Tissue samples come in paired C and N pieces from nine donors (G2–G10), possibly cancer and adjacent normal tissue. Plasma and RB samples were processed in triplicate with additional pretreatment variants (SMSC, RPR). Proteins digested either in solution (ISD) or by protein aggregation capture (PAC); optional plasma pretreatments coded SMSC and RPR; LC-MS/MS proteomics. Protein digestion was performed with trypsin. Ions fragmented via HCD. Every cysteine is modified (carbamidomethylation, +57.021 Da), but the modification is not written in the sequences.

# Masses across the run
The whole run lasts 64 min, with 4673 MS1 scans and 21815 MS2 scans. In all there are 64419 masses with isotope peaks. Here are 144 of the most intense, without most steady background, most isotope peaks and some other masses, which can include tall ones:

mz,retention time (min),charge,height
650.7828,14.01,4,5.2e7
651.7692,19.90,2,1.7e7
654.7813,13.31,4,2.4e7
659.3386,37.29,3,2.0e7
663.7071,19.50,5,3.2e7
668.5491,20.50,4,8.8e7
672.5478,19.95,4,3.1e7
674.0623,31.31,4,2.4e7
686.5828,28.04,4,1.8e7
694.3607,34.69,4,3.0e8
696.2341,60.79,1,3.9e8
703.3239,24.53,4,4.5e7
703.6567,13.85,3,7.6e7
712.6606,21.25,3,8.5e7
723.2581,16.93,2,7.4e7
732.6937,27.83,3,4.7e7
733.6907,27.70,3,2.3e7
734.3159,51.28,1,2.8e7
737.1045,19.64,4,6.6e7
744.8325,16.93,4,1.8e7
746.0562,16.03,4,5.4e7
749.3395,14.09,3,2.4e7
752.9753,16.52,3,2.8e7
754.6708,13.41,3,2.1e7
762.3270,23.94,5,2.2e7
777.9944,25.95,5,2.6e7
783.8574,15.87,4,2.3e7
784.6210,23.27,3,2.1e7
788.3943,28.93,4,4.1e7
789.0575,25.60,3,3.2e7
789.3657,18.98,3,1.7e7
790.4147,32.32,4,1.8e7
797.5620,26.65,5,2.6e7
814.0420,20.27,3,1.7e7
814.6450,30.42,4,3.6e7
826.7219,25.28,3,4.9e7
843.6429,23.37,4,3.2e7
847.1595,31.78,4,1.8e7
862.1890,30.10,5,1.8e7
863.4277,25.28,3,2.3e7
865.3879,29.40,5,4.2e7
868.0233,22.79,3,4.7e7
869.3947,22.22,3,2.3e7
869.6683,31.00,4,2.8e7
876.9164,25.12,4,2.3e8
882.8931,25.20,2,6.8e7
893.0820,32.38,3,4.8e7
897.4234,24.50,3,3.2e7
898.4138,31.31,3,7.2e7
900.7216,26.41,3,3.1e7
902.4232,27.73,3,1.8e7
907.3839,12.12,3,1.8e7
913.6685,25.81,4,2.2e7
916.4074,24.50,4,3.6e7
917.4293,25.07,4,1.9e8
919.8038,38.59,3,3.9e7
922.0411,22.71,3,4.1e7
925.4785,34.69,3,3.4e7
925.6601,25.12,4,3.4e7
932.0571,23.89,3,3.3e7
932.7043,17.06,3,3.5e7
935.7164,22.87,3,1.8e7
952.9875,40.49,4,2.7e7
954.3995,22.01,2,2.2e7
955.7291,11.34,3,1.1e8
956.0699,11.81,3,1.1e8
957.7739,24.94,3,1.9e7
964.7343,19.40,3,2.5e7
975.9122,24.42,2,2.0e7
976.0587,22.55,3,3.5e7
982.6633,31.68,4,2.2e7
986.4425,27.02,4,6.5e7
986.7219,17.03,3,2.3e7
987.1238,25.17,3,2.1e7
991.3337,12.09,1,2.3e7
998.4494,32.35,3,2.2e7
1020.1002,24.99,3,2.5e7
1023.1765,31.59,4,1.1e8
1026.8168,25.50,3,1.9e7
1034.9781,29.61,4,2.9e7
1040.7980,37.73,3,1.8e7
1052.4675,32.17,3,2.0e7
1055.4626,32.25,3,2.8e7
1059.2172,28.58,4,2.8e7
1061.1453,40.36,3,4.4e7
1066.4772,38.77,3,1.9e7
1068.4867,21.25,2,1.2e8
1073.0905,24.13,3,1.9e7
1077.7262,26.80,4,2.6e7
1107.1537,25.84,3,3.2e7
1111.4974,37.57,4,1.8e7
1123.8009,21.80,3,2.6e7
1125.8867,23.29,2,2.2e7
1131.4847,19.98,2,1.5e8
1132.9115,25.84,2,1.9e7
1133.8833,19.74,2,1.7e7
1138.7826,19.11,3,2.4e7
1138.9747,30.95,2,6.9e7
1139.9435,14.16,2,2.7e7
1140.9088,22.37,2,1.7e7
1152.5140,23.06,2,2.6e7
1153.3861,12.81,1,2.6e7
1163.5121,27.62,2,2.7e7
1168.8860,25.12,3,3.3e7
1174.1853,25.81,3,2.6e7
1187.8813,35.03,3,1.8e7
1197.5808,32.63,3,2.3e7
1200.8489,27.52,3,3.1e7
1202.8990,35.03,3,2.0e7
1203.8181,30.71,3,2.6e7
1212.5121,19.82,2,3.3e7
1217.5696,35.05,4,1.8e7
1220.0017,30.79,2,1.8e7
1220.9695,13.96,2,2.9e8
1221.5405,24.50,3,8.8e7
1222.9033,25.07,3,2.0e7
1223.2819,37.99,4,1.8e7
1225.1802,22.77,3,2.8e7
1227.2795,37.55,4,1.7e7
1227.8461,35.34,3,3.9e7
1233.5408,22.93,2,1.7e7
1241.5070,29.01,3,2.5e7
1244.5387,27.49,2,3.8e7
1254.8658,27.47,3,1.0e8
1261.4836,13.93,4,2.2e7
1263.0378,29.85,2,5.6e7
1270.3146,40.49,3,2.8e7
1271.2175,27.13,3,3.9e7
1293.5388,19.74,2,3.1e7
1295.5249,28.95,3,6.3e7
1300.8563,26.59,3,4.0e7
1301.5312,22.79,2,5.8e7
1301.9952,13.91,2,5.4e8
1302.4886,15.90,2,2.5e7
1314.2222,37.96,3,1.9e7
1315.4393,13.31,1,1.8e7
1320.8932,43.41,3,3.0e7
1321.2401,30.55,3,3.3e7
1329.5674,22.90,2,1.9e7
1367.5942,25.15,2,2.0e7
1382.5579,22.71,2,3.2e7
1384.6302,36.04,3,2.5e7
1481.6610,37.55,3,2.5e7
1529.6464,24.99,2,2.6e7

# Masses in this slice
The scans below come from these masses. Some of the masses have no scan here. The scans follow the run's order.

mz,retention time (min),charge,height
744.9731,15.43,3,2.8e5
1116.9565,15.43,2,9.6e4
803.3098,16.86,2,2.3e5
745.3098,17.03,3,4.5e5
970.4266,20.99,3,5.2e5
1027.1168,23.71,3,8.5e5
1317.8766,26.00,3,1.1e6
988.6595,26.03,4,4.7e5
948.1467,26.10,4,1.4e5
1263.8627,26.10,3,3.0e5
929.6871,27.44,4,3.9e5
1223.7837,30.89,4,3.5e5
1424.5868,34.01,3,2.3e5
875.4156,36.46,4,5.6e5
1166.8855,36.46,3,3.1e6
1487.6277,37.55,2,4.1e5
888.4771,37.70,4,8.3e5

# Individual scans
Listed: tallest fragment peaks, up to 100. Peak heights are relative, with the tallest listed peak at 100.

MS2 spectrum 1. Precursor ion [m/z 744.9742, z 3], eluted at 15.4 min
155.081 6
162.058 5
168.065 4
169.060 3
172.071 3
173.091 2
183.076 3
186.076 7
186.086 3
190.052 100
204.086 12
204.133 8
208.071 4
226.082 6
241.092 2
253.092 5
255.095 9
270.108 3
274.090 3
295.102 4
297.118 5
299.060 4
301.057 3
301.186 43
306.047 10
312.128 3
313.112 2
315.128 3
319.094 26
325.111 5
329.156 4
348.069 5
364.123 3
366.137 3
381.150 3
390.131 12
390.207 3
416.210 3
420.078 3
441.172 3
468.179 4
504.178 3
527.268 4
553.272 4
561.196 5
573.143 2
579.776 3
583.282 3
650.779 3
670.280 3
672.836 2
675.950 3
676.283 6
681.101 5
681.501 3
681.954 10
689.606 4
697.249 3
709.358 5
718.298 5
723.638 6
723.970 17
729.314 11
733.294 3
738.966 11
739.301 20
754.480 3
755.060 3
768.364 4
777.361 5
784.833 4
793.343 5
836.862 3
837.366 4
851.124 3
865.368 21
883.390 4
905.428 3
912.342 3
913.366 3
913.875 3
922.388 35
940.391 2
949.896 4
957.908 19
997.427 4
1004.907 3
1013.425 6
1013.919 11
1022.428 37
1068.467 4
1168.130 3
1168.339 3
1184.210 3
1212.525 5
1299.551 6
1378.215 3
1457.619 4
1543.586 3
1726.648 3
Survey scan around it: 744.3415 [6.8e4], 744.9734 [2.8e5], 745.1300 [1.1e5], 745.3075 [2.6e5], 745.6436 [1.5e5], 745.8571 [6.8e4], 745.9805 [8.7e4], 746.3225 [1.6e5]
Shortlist: {"(+42.01)-M(+15.99)EANGSQGTSGSANDSQHDPGK": "99%"}
Peak assignments:
204.133 → y2
301.186 → y3
416.210 → y4
553.272 → y5
768.364 → y7
883.390 → y8
997.427 → y9
1068.467 → y10
1212.525 → y12
1299.551 → y13
1457.619 → y15
729.314 → y15²⁺
793.343 → y16²⁺
836.862 → y17²⁺
865.368 → y18²⁺
922.388 → y19²⁺
957.908 → y20²⁺
1022.428 → y21²⁺
681.954 → y21³⁺
190.052 → b1
319.094 → b2
390.131 → b3
504.178 → b4
561.196 → b5
784.833 → y16-NH3²⁺
913.875 → y19-NH3²⁺
1013.425 → y21-H2O²⁺
1013.919 → y21-NH3²⁺
255.095 → b2-CH4SO
162.058 → a1
723.638 → precursor-CH4SO³⁺
738.966 → precursor-H2O³⁺
739.301 → precursor-NH3³⁺
155.081 → internal-PG
172.071 → internal-NG
186.086 → internal-AN
253.092 → internal-HD
270.108 → internal-DPG
297.118 → internal-EAN-H2O
315.128 → internal-EAN
381.150 → internal-QHD
468.179 → internal-DSQH
837.366 → y17²⁺ M+1

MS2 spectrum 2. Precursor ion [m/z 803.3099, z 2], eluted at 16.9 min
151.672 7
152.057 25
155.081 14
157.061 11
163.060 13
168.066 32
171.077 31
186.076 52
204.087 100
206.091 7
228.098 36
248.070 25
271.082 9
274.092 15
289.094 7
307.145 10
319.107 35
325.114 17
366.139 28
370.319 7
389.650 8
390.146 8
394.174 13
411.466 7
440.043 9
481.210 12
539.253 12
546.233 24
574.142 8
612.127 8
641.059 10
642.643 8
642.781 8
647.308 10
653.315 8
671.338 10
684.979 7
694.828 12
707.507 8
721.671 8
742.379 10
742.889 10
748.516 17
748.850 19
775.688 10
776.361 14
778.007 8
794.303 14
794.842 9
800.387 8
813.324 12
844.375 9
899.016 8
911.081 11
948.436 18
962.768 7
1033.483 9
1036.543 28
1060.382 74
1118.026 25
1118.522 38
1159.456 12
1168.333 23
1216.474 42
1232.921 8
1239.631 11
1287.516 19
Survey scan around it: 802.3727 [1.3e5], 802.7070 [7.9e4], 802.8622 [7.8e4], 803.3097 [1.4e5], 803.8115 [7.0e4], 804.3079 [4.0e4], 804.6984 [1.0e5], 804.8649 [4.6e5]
Shortlist: {"SCAAGVSCTCASSCK": "99%"}
Peak assignments:
307.145 → y2
394.174 → y3
481.210 → y4
813.324 → y7
1060.382 → y9
1159.456 → y10
1216.474 → y11
1287.516 → y12
248.070 → b2
319.107 → b3
390.146 → b4
546.233 → b6
794.303 → precursor-H2O²⁺

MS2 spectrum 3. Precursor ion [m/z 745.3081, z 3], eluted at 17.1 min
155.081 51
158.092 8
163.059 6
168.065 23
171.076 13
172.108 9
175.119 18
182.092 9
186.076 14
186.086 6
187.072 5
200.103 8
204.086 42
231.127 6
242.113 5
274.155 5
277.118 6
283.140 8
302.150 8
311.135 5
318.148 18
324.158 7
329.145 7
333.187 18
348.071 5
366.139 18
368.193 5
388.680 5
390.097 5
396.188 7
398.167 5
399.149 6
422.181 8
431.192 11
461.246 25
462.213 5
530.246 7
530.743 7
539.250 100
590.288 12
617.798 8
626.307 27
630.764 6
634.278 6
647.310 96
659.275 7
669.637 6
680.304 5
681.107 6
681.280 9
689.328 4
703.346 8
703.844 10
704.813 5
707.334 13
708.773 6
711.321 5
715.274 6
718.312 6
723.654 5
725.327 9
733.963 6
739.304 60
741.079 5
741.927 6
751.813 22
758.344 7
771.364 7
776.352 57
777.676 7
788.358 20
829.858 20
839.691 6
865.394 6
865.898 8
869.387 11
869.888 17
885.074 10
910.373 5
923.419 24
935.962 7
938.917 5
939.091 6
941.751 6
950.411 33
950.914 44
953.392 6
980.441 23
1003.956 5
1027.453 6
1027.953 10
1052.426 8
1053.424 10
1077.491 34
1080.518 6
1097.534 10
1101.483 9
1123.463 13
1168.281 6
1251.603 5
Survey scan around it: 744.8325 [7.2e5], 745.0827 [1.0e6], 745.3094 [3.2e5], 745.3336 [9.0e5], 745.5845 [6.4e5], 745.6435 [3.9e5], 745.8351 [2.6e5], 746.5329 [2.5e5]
Shortlist: {"QAESCGVGQGHAENQCVSCR": "99%"}
Peak assignments:
175.119 → y1
422.181 → y3
681.280 → y5
1052.426 → y8
1123.463 → y9
630.764 → y10²⁺
659.275 → y11²⁺
751.813 → y13²⁺
829.858 → y15²⁺
953.392 → y17²⁺
1053.424 → y19²⁺
200.103 → b2
329.145 → b3
158.092 → y1-NH3
182.092 → b2-H2O
311.135 → b3-H2O
398.167 → b4-H2O
399.149 → b4-NH3
715.274 → b7-NH3
172.108 → a2
739.304 → precursor-H2O³⁺

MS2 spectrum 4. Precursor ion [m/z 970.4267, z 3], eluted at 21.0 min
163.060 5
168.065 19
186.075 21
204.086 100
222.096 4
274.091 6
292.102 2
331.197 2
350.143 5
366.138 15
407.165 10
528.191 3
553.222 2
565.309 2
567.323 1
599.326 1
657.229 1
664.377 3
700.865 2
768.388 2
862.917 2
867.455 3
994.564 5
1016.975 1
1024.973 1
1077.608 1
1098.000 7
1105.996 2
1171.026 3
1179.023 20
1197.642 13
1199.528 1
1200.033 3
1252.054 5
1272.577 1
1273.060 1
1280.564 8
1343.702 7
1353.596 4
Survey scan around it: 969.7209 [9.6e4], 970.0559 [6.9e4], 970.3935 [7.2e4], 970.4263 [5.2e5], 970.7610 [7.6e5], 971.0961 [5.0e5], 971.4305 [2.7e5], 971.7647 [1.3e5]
Shortlist: {"NVTLHVPSK, glycosylated (about 1915 Da of glycan, composition uncertain)": "90%"}
Peak assignments:
331.197 → y3
567.323 → y5
565.309 → b5
664.377 → b6
168.065 → oxonium HexNAc-2H2O
186.075 → oxonium HexNAc-H2O
204.086 → oxonium HexNAc
366.138 → oxonium HexHexNAc
528.191 → oxonium Hex2HexNAc
599.326 → Y1²⁺
700.865 → Y2²⁺
862.917 → Y4²⁺
994.564 → Y0
1197.642 → Y1
1343.702 → Y1+Fuc

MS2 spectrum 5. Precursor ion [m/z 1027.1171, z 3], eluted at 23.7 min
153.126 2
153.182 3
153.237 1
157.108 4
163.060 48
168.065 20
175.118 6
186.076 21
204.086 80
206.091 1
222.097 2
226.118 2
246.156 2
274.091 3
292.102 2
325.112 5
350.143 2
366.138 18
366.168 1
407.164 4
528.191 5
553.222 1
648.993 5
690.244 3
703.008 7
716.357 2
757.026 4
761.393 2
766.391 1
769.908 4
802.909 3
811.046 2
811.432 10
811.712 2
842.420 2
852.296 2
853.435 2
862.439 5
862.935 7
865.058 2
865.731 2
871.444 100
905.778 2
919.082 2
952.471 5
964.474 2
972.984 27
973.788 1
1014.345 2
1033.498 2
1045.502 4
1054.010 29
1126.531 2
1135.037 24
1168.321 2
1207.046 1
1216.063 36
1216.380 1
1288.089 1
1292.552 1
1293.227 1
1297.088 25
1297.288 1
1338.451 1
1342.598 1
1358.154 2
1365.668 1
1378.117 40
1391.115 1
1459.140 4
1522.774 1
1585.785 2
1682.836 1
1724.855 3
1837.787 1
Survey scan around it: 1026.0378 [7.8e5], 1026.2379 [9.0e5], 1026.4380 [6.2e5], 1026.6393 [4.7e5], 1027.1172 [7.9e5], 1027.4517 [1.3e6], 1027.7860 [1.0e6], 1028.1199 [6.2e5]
Shortlist: {"RPYVSYVNNSIAR, glycosylated (about 1541 Da of glycan, composition uncertain)": "90%"}
Peak assignments:
175.118 → y1
246.156 → y2
766.391 → b6
157.108 → y1-H2O
1365.668 → y12-NH3
168.065 → oxonium HexNAc-2H2O
186.076 → oxonium HexNAc-H2O
204.086 → oxonium HexNAc
366.138 → oxonium HexHexNAc
528.191 → oxonium Hex2HexNAc
648.993 → Y2³⁺
703.008 → Y3³⁺
757.026 → Y4³⁺
769.908 → Y0²⁺
811.046 → Y5³⁺
871.444 → Y1²⁺
972.984 → Y2²⁺
1054.010 → Y3²⁺
1135.037 → Y4²⁺
1216.063 → Y5²⁺

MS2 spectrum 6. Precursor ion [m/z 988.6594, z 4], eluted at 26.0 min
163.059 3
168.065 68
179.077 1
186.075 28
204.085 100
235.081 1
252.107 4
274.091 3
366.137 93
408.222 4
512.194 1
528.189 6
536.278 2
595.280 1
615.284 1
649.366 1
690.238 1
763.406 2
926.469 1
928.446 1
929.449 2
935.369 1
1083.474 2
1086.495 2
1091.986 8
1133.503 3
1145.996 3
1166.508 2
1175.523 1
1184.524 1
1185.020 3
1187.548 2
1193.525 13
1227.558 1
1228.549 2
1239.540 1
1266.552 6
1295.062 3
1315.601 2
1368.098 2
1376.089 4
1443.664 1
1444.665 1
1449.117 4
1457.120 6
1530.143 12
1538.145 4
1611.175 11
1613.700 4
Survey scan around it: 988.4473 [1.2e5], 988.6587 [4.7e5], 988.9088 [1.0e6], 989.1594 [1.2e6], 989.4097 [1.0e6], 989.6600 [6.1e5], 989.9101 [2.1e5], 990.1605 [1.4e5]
Shortlist: {"N(+1768.64)HTCNLQQTCYNLQGGFK": "90%"}
Peak assignments:
408.222 → y4
536.278 → y5
649.366 → y6
763.406 → y7
926.469 → y8
1086.495 → y9
1187.548 → y10
1315.601 → y11
1443.664 → y12
252.107 → b2
235.081 → b2-NH3
168.065 → oxonium HexNAc-2H2O
186.075 → oxonium HexNAc-H2O
204.085 → oxonium HexNAc
366.137 → oxonium HexHexNAc
512.194 → oxonium HexHexNAcFuc
528.189 → oxonium Hex2HexNAc
1091.986 → Y0²⁺
1193.525 → Y1²⁺
1266.552 → Y1+Fuc²⁺
1295.062 → Y2²⁺
1368.098 → Y2+Fuc²⁺
1376.089 → Y3²⁺
1457.120 → Y4²⁺
1538.145 → Y5²⁺
1444.665 → y12 M+1

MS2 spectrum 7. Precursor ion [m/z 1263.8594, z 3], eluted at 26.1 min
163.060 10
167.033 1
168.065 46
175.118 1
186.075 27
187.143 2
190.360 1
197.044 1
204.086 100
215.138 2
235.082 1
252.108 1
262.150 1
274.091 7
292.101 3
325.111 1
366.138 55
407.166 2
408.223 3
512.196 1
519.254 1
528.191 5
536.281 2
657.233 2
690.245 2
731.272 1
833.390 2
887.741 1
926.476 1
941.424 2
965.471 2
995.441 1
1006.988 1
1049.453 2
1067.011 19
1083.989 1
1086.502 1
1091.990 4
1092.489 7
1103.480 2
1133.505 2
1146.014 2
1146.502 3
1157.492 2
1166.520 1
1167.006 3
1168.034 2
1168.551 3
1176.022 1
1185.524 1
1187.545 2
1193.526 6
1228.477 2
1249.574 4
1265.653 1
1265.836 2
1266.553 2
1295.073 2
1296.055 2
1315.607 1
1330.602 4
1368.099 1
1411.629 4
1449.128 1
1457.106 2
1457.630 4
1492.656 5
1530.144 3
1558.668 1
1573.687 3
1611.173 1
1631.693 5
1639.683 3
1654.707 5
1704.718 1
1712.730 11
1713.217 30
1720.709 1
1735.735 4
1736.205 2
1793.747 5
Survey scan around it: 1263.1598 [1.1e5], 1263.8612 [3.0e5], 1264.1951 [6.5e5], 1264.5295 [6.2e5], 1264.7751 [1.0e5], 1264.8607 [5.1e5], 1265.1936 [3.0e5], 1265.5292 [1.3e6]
Shortlist: {"NHTCNLQQTCYNLQGGFK with an N-glycan of about 1607 Da, composition not settled": "90%"}
Peak assignments:
408.223 → y4
536.281 → y5
926.476 → y8
1086.502 → y9
1187.545 → y10
1315.607 → y11
252.108 → b2
519.254 → y5-NH3
235.082 → b2-NH3
168.065 → oxonium HexNAc-2H2O
186.075 → oxonium HexNAc-H2O
204.086 → oxonium HexNAc
366.138 → oxonium HexHexNAc
512.196 → oxonium HexHexNAcFuc
528.191 → oxonium Hex2HexNAc
1091.990 → Y0²⁺
1193.526 → Y1²⁺
1266.553 → Y1+Fuc²⁺
1295.073 → Y2²⁺
1368.099 → Y2+Fuc²⁺
1457.106 → Y4²⁺
1092.489 → Y0²⁺ M+1

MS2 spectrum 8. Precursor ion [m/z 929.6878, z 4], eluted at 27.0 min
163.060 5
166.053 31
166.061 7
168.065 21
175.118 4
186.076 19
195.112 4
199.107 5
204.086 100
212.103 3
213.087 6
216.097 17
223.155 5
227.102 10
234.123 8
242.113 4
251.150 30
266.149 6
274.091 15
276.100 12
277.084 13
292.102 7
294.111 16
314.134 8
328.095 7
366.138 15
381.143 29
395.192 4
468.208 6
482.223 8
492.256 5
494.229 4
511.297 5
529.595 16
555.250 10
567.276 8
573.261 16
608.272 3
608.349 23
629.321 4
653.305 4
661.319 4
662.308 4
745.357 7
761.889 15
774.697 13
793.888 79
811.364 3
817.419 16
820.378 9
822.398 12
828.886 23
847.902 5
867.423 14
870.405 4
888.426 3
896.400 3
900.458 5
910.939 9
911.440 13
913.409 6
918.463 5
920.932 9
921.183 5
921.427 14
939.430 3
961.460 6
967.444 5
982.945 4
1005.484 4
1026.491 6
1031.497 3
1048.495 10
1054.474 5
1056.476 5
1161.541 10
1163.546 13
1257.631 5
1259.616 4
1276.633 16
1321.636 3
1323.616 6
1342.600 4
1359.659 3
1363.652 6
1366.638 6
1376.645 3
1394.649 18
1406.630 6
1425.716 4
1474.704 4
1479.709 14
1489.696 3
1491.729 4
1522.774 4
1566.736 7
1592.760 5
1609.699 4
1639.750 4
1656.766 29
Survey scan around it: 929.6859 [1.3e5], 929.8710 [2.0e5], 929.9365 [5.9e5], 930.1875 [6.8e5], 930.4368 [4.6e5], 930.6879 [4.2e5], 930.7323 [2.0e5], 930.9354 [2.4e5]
Shortlist: {"AGQGTSAPPEASPTAAPESSTSFPPAPTSGM(+15.99)SHPPPAAR": "90%"}
Peak assignments:
175.118 → y1
511.297 → y5
608.349 → y6
1321.636 → y13
661.319 → y13²⁺
745.357 → y15²⁺
793.888 → y16²⁺
529.595 → y16³⁺
867.423 → y17²⁺
910.939 → y18²⁺
961.460 → y19²⁺
1048.495 → y21²⁺
1161.541 → y23²⁺
774.697 → y23³⁺
573.261 → b7
896.400 → b10
967.444 → b11
1054.474 → b12
1323.616 → b15
1394.649 → b16
1257.631 → y13-CH4SO
629.321 → y13-CH4SO²⁺
1425.716 → y15-CH4SO
1522.774 → y16-CH4SO
761.889 → y16-CH4SO²⁺
1366.638 → y28-NH3²⁺
555.250 → b7-H2O
1376.645 → b16-H2O
266.149 → internal-APP
314.134 → internal-PES
395.192 → internal-APPE
482.223 → internal-PPEAS
567.276 → internal-PTAAPE
911.440 → y18²⁺ M+1

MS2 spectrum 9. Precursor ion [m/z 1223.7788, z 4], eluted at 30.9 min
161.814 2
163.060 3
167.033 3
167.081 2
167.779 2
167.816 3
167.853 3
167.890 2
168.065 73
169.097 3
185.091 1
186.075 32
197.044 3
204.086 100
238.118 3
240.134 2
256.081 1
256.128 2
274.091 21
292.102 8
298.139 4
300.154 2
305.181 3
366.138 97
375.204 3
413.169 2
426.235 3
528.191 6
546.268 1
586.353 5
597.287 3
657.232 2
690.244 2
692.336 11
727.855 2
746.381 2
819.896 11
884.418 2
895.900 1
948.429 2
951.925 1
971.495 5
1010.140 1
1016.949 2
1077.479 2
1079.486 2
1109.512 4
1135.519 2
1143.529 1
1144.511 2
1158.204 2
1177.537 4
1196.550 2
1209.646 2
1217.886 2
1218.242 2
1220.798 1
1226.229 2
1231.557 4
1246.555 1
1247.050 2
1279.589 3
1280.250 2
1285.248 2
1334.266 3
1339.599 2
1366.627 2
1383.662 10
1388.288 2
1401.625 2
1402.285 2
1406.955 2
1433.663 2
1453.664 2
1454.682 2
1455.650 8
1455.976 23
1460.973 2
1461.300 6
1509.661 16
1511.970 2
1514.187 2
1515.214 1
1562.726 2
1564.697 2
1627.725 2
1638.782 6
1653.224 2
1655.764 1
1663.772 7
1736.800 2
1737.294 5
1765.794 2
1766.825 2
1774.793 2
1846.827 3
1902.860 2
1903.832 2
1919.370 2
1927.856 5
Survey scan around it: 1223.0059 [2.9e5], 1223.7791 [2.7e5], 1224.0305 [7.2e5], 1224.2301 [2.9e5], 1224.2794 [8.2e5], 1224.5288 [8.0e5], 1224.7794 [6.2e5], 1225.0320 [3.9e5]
Shortlist: {"ALDPAEKPLCLSNENASHVECELGNPMK carrying about 1769 Da of N-glycan of unsettled composition": "90%"}
Peak assignments:
375.204 → y3
546.268 → y5
948.429 → y8
1077.479 → y9
300.154 → b3
597.287 → b6
1453.664 → y13-H2O
1366.627 → b25-NH3²⁺
168.065 → oxonium HexNAc-2H2O
186.075 → oxonium HexNAc-H2O
204.086 → oxonium HexNAc
366.138 → oxonium HexHexNAc
528.191 → oxonium Hex2HexNAc
1109.512 → Y1³⁺
1158.204 → Y1+Fuc³⁺
1285.248 → Y4³⁺
1663.772 → Y1²⁺
1736.800 → Y1+Fuc²⁺
169.097 → internal-PA
298.139 → internal-PAE
413.169 → internal-DPAE
426.235 → internal-PAEK
1737.294 → Y1+Fuc²⁺ M+1

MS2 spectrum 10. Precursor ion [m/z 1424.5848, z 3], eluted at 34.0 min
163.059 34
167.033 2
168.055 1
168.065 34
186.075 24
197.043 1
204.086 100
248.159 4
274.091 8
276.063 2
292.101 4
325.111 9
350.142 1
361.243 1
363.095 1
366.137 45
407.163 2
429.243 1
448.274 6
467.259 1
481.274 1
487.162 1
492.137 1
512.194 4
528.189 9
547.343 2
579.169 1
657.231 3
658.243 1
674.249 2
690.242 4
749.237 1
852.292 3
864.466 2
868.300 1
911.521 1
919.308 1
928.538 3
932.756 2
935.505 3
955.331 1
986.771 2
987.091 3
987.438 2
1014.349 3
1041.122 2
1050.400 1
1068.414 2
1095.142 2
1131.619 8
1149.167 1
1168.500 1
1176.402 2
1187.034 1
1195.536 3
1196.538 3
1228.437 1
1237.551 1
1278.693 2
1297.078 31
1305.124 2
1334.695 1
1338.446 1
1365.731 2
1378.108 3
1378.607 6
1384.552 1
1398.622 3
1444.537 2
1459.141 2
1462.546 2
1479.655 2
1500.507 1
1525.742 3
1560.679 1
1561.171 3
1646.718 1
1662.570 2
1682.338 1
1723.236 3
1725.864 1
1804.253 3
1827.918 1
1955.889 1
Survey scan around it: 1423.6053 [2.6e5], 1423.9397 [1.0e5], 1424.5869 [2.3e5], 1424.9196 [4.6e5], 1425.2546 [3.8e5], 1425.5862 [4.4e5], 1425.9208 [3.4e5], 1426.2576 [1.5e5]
Shortlist: {"TDCDSSTTSLCSFPVANVSLTK plus an N-glycan near 1882 Da; its composition is open": "90%"}
Peak assignments:
248.159 → y2
361.243 → y3
448.274 → y4
547.343 → y5
928.538 → y9
492.137 → b4
579.169 → b5
868.300 → b8
955.331 → b9
1068.414 → b10
1228.437 → b11
1462.546 → b13
911.521 → y9-NH3
749.237 → b7-H2O
1050.400 → b10-H2O
1444.537 → b13-H2O
168.065 → oxonium HexNAc-2H2O
186.075 → oxonium HexNAc-H2O
204.086 → oxonium HexNAc
274.091 → oxonium NeuAc-H2O
292.101 → oxonium NeuAc
366.137 → oxonium HexHexNAc
512.194 → oxonium HexHexNAcFuc
528.189 → oxonium Hex2HexNAc
657.231 → oxonium HexHexNAcNeuAc
932.756 → Y2³⁺
986.771 → Y3³⁺
1195.536 → Y0²⁺
1297.078 → Y1²⁺
1398.622 → Y2²⁺
1479.655 → Y3²⁺
1560.679 → Y4²⁺
276.063 → internal-DC
363.095 → internal-CDS
481.274 → internal-PVANV
1561.171 → Y4²⁺ M+1

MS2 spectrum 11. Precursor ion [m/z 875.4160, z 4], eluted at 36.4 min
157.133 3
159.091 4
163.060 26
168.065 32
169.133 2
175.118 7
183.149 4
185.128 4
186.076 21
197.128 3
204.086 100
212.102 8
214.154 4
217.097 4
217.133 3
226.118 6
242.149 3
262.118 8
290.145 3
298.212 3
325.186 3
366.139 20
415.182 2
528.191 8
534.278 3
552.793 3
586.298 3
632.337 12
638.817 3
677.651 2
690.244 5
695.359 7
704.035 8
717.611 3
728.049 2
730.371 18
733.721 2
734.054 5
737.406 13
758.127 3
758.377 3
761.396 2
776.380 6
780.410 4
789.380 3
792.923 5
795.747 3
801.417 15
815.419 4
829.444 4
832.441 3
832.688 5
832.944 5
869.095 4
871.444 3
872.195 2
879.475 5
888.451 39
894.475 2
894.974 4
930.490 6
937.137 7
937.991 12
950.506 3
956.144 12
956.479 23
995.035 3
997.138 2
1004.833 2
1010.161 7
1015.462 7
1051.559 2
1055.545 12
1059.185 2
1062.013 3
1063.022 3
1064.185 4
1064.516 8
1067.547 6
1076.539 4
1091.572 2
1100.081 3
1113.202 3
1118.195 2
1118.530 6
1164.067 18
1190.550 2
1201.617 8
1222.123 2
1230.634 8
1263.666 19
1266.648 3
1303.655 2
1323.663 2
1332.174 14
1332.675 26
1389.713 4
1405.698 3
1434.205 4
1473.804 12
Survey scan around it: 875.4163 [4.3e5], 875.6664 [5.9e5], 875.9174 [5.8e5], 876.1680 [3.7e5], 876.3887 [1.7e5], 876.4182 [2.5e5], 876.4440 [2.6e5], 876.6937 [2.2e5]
Shortlist: {"FNPN(+1038.38)ISWQPIPVHTVPITEDR": "90%"}
Peak assignments:
175.118 → y1
290.145 → y2
730.371 → y6
829.444 → y7
930.490 → y8
1067.547 → y9
534.278 → y9²⁺
1263.666 → y11
632.337 → y11²⁺
1473.804 → y13
737.406 → y13²⁺
894.475 → y15²⁺
937.991 → y16²⁺
1051.559 → y18²⁺
1100.081 → y19²⁺
733.721 → y19³⁺
262.118 → b2
586.298 → b5
792.923 → y14-NH3²⁺
1091.572 → y19-NH3²⁺
168.065 → oxonium HexNAc-2H2O
186.076 → oxonium HexNAc-H2O
204.086 → oxonium HexNAc
366.139 → oxonium HexHexNAc
528.191 → oxonium Hex2HexNAc
888.451 → Y1³⁺
937.137 → Y1+Fuc³⁺
956.144 → Y2³⁺
1004.833 → Y2+Fuc³⁺
1010.161 → Y3³⁺
1064.185 → Y4³⁺
1118.195 → Y5³⁺
1230.634 → Y0²⁺
1332.174 → Y1²⁺
169.133 → internal-PV-CO
197.128 → internal-PV
212.102 → internal-NP
226.118 → internal-QP
325.186 → internal-PNI
159.091 → W immonium
734.054 → y19³⁺ M+1
894.974 → y15²⁺ M+1
956.479 → Y2³⁺ M+1
1064.516 → Y4³⁺ M+1
1118.530 → Y5³⁺ M+1
1332.675 → Y1²⁺ M+1

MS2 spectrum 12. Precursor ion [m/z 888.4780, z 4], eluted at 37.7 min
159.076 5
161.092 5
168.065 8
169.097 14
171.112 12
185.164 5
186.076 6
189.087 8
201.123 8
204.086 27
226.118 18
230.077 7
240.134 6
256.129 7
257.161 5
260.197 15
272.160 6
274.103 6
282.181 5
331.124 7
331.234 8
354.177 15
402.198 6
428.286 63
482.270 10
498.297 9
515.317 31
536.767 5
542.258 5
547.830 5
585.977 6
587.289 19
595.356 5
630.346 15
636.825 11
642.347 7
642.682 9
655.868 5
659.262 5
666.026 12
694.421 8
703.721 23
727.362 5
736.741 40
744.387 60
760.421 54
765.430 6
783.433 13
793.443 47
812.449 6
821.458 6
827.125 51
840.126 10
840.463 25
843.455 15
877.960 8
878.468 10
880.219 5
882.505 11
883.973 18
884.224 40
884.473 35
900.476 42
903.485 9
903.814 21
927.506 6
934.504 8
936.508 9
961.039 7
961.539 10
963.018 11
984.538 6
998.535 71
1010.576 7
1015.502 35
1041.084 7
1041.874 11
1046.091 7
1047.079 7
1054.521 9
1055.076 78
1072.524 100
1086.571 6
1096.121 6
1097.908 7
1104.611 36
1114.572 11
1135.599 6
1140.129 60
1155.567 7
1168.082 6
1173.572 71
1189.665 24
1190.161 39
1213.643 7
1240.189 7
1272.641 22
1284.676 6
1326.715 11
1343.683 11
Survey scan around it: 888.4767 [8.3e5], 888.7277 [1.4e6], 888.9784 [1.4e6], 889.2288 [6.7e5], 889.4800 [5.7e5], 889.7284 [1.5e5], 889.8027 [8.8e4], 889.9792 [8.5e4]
Shortlist: {"TSPQQKLVIVESCQRLGAIVAVTGDGVNDSPALK": "99%"}
Peak assignments:
260.197 → y2
331.234 → y3
428.286 → y4
515.317 → y5
630.346 → y6
744.387 → y7
843.455 → y8
900.476 → y9
1015.502 → y10
1072.524 → y11
536.767 → y11²⁺
1173.572 → y12
587.289 → y12²⁺
1272.641 → y13
636.825 → y13²⁺
1343.683 → y14
189.087 → b2
542.258 → b5
783.433 → b7
882.505 → b8
498.297 → b9²⁺
547.830 → b10²⁺
655.868 → b12²⁺
877.960 → b15²⁺
934.504 → b16²⁺
963.018 → b17²⁺
642.347 → b17³⁺
998.535 → b18²⁺
666.026 → b18³⁺
1055.076 → b19²⁺
703.721 → b19³⁺
1104.611 → b20²⁺
736.741 → b20³⁺
1140.129 → b21²⁺
760.421 → b21³⁺
1189.665 → b22²⁺
793.443 → b22³⁺
1240.189 → b23²⁺
827.125 → b23³⁺
884.473 → b25³⁺
903.485 → b26³⁺
936.508 → b27³⁺
1041.874 → b30³⁺
1097.908 → b32³⁺
1135.599 → b33³⁺
727.362 → y7-NH3
1054.521 → y11-H2O
1155.567 → y12-H2O
765.430 → b7-H2O
161.092 → a2
883.973 → precursor-H2O⁴⁺
884.224 → precursor-NH3⁴⁺
159.076 → internal-TG
169.097 → internal-PA
171.112 → internal-LG
201.123 → internal-VT
226.118 → internal-PQ
230.077 → internal-ND
256.129 → internal-SPA
257.161 → internal-QK
272.160 → internal-AVT
274.103 → internal-TGD
282.181 → internal-PAL
331.124 → internal-TGDG
354.177 → internal-PQQ
482.270 → internal-PQQK
595.356 → internal-PQQKL
694.421 → internal-PQQKLV
642.682 → b17³⁺ M+1
878.468 → b15²⁺ M+1
903.814 → b26³⁺ M+1
1190.161 → b22²⁺ M+1

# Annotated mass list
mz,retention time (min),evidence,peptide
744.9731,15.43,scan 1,(+42.01)-M(+15.99)EANGSQGTSGSANDSQHDPGK
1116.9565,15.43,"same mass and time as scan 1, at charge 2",(+42.01)-M(+15.99)EANGSQGTSGSANDSQHDPGK
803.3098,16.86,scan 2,SCAAGVSCTCASSCK
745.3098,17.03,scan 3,QAESCGVGQGHAENQCVSCR
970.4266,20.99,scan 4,"NVTLHVPSK, glycosylated (about 1915 Da of glycan, composition uncertain)"
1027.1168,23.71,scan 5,"RPYVSYVNNSIAR with an N-glycan of about 1541 Da, composition not settled"
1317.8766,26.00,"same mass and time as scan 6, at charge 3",N(+1768.64)HTCNLQQTCYNLQGGFK
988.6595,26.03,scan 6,N(+1768.64)HTCNLQQTCYNLQGGFK
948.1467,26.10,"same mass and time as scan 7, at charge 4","NHTCNLQQTCYNLQGGFK with an N-glycan of about 1607 Da, composition not settled"
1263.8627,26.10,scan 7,"NHTCNLQQTCYNLQGGFK with an N-glycan of about 1607 Da, composition not settled"
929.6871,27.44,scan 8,AGQGTSAPPEASPTAAPESSTSFPPAPTSGM(+15.99)SHPPPAAR
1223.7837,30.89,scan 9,ALDPAEKPLCLSNENASHVECELGNPMK carrying about 1769 Da of N-glycan of unsettled composition
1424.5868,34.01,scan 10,"TDCDSSTTSLCSFPVANVSLTK, glycosylated (about 1882 Da of glycan, composition uncertain)"
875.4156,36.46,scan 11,FNPN(+1038.38)ISWQPIPVHTVPITEDR
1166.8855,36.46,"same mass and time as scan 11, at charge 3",FNPN(+1038.38)ISWQPIPVHTVPITEDR
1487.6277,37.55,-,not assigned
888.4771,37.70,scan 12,TSPQQKLVIVESCQRLGAIVAVTGDGVNDSPALK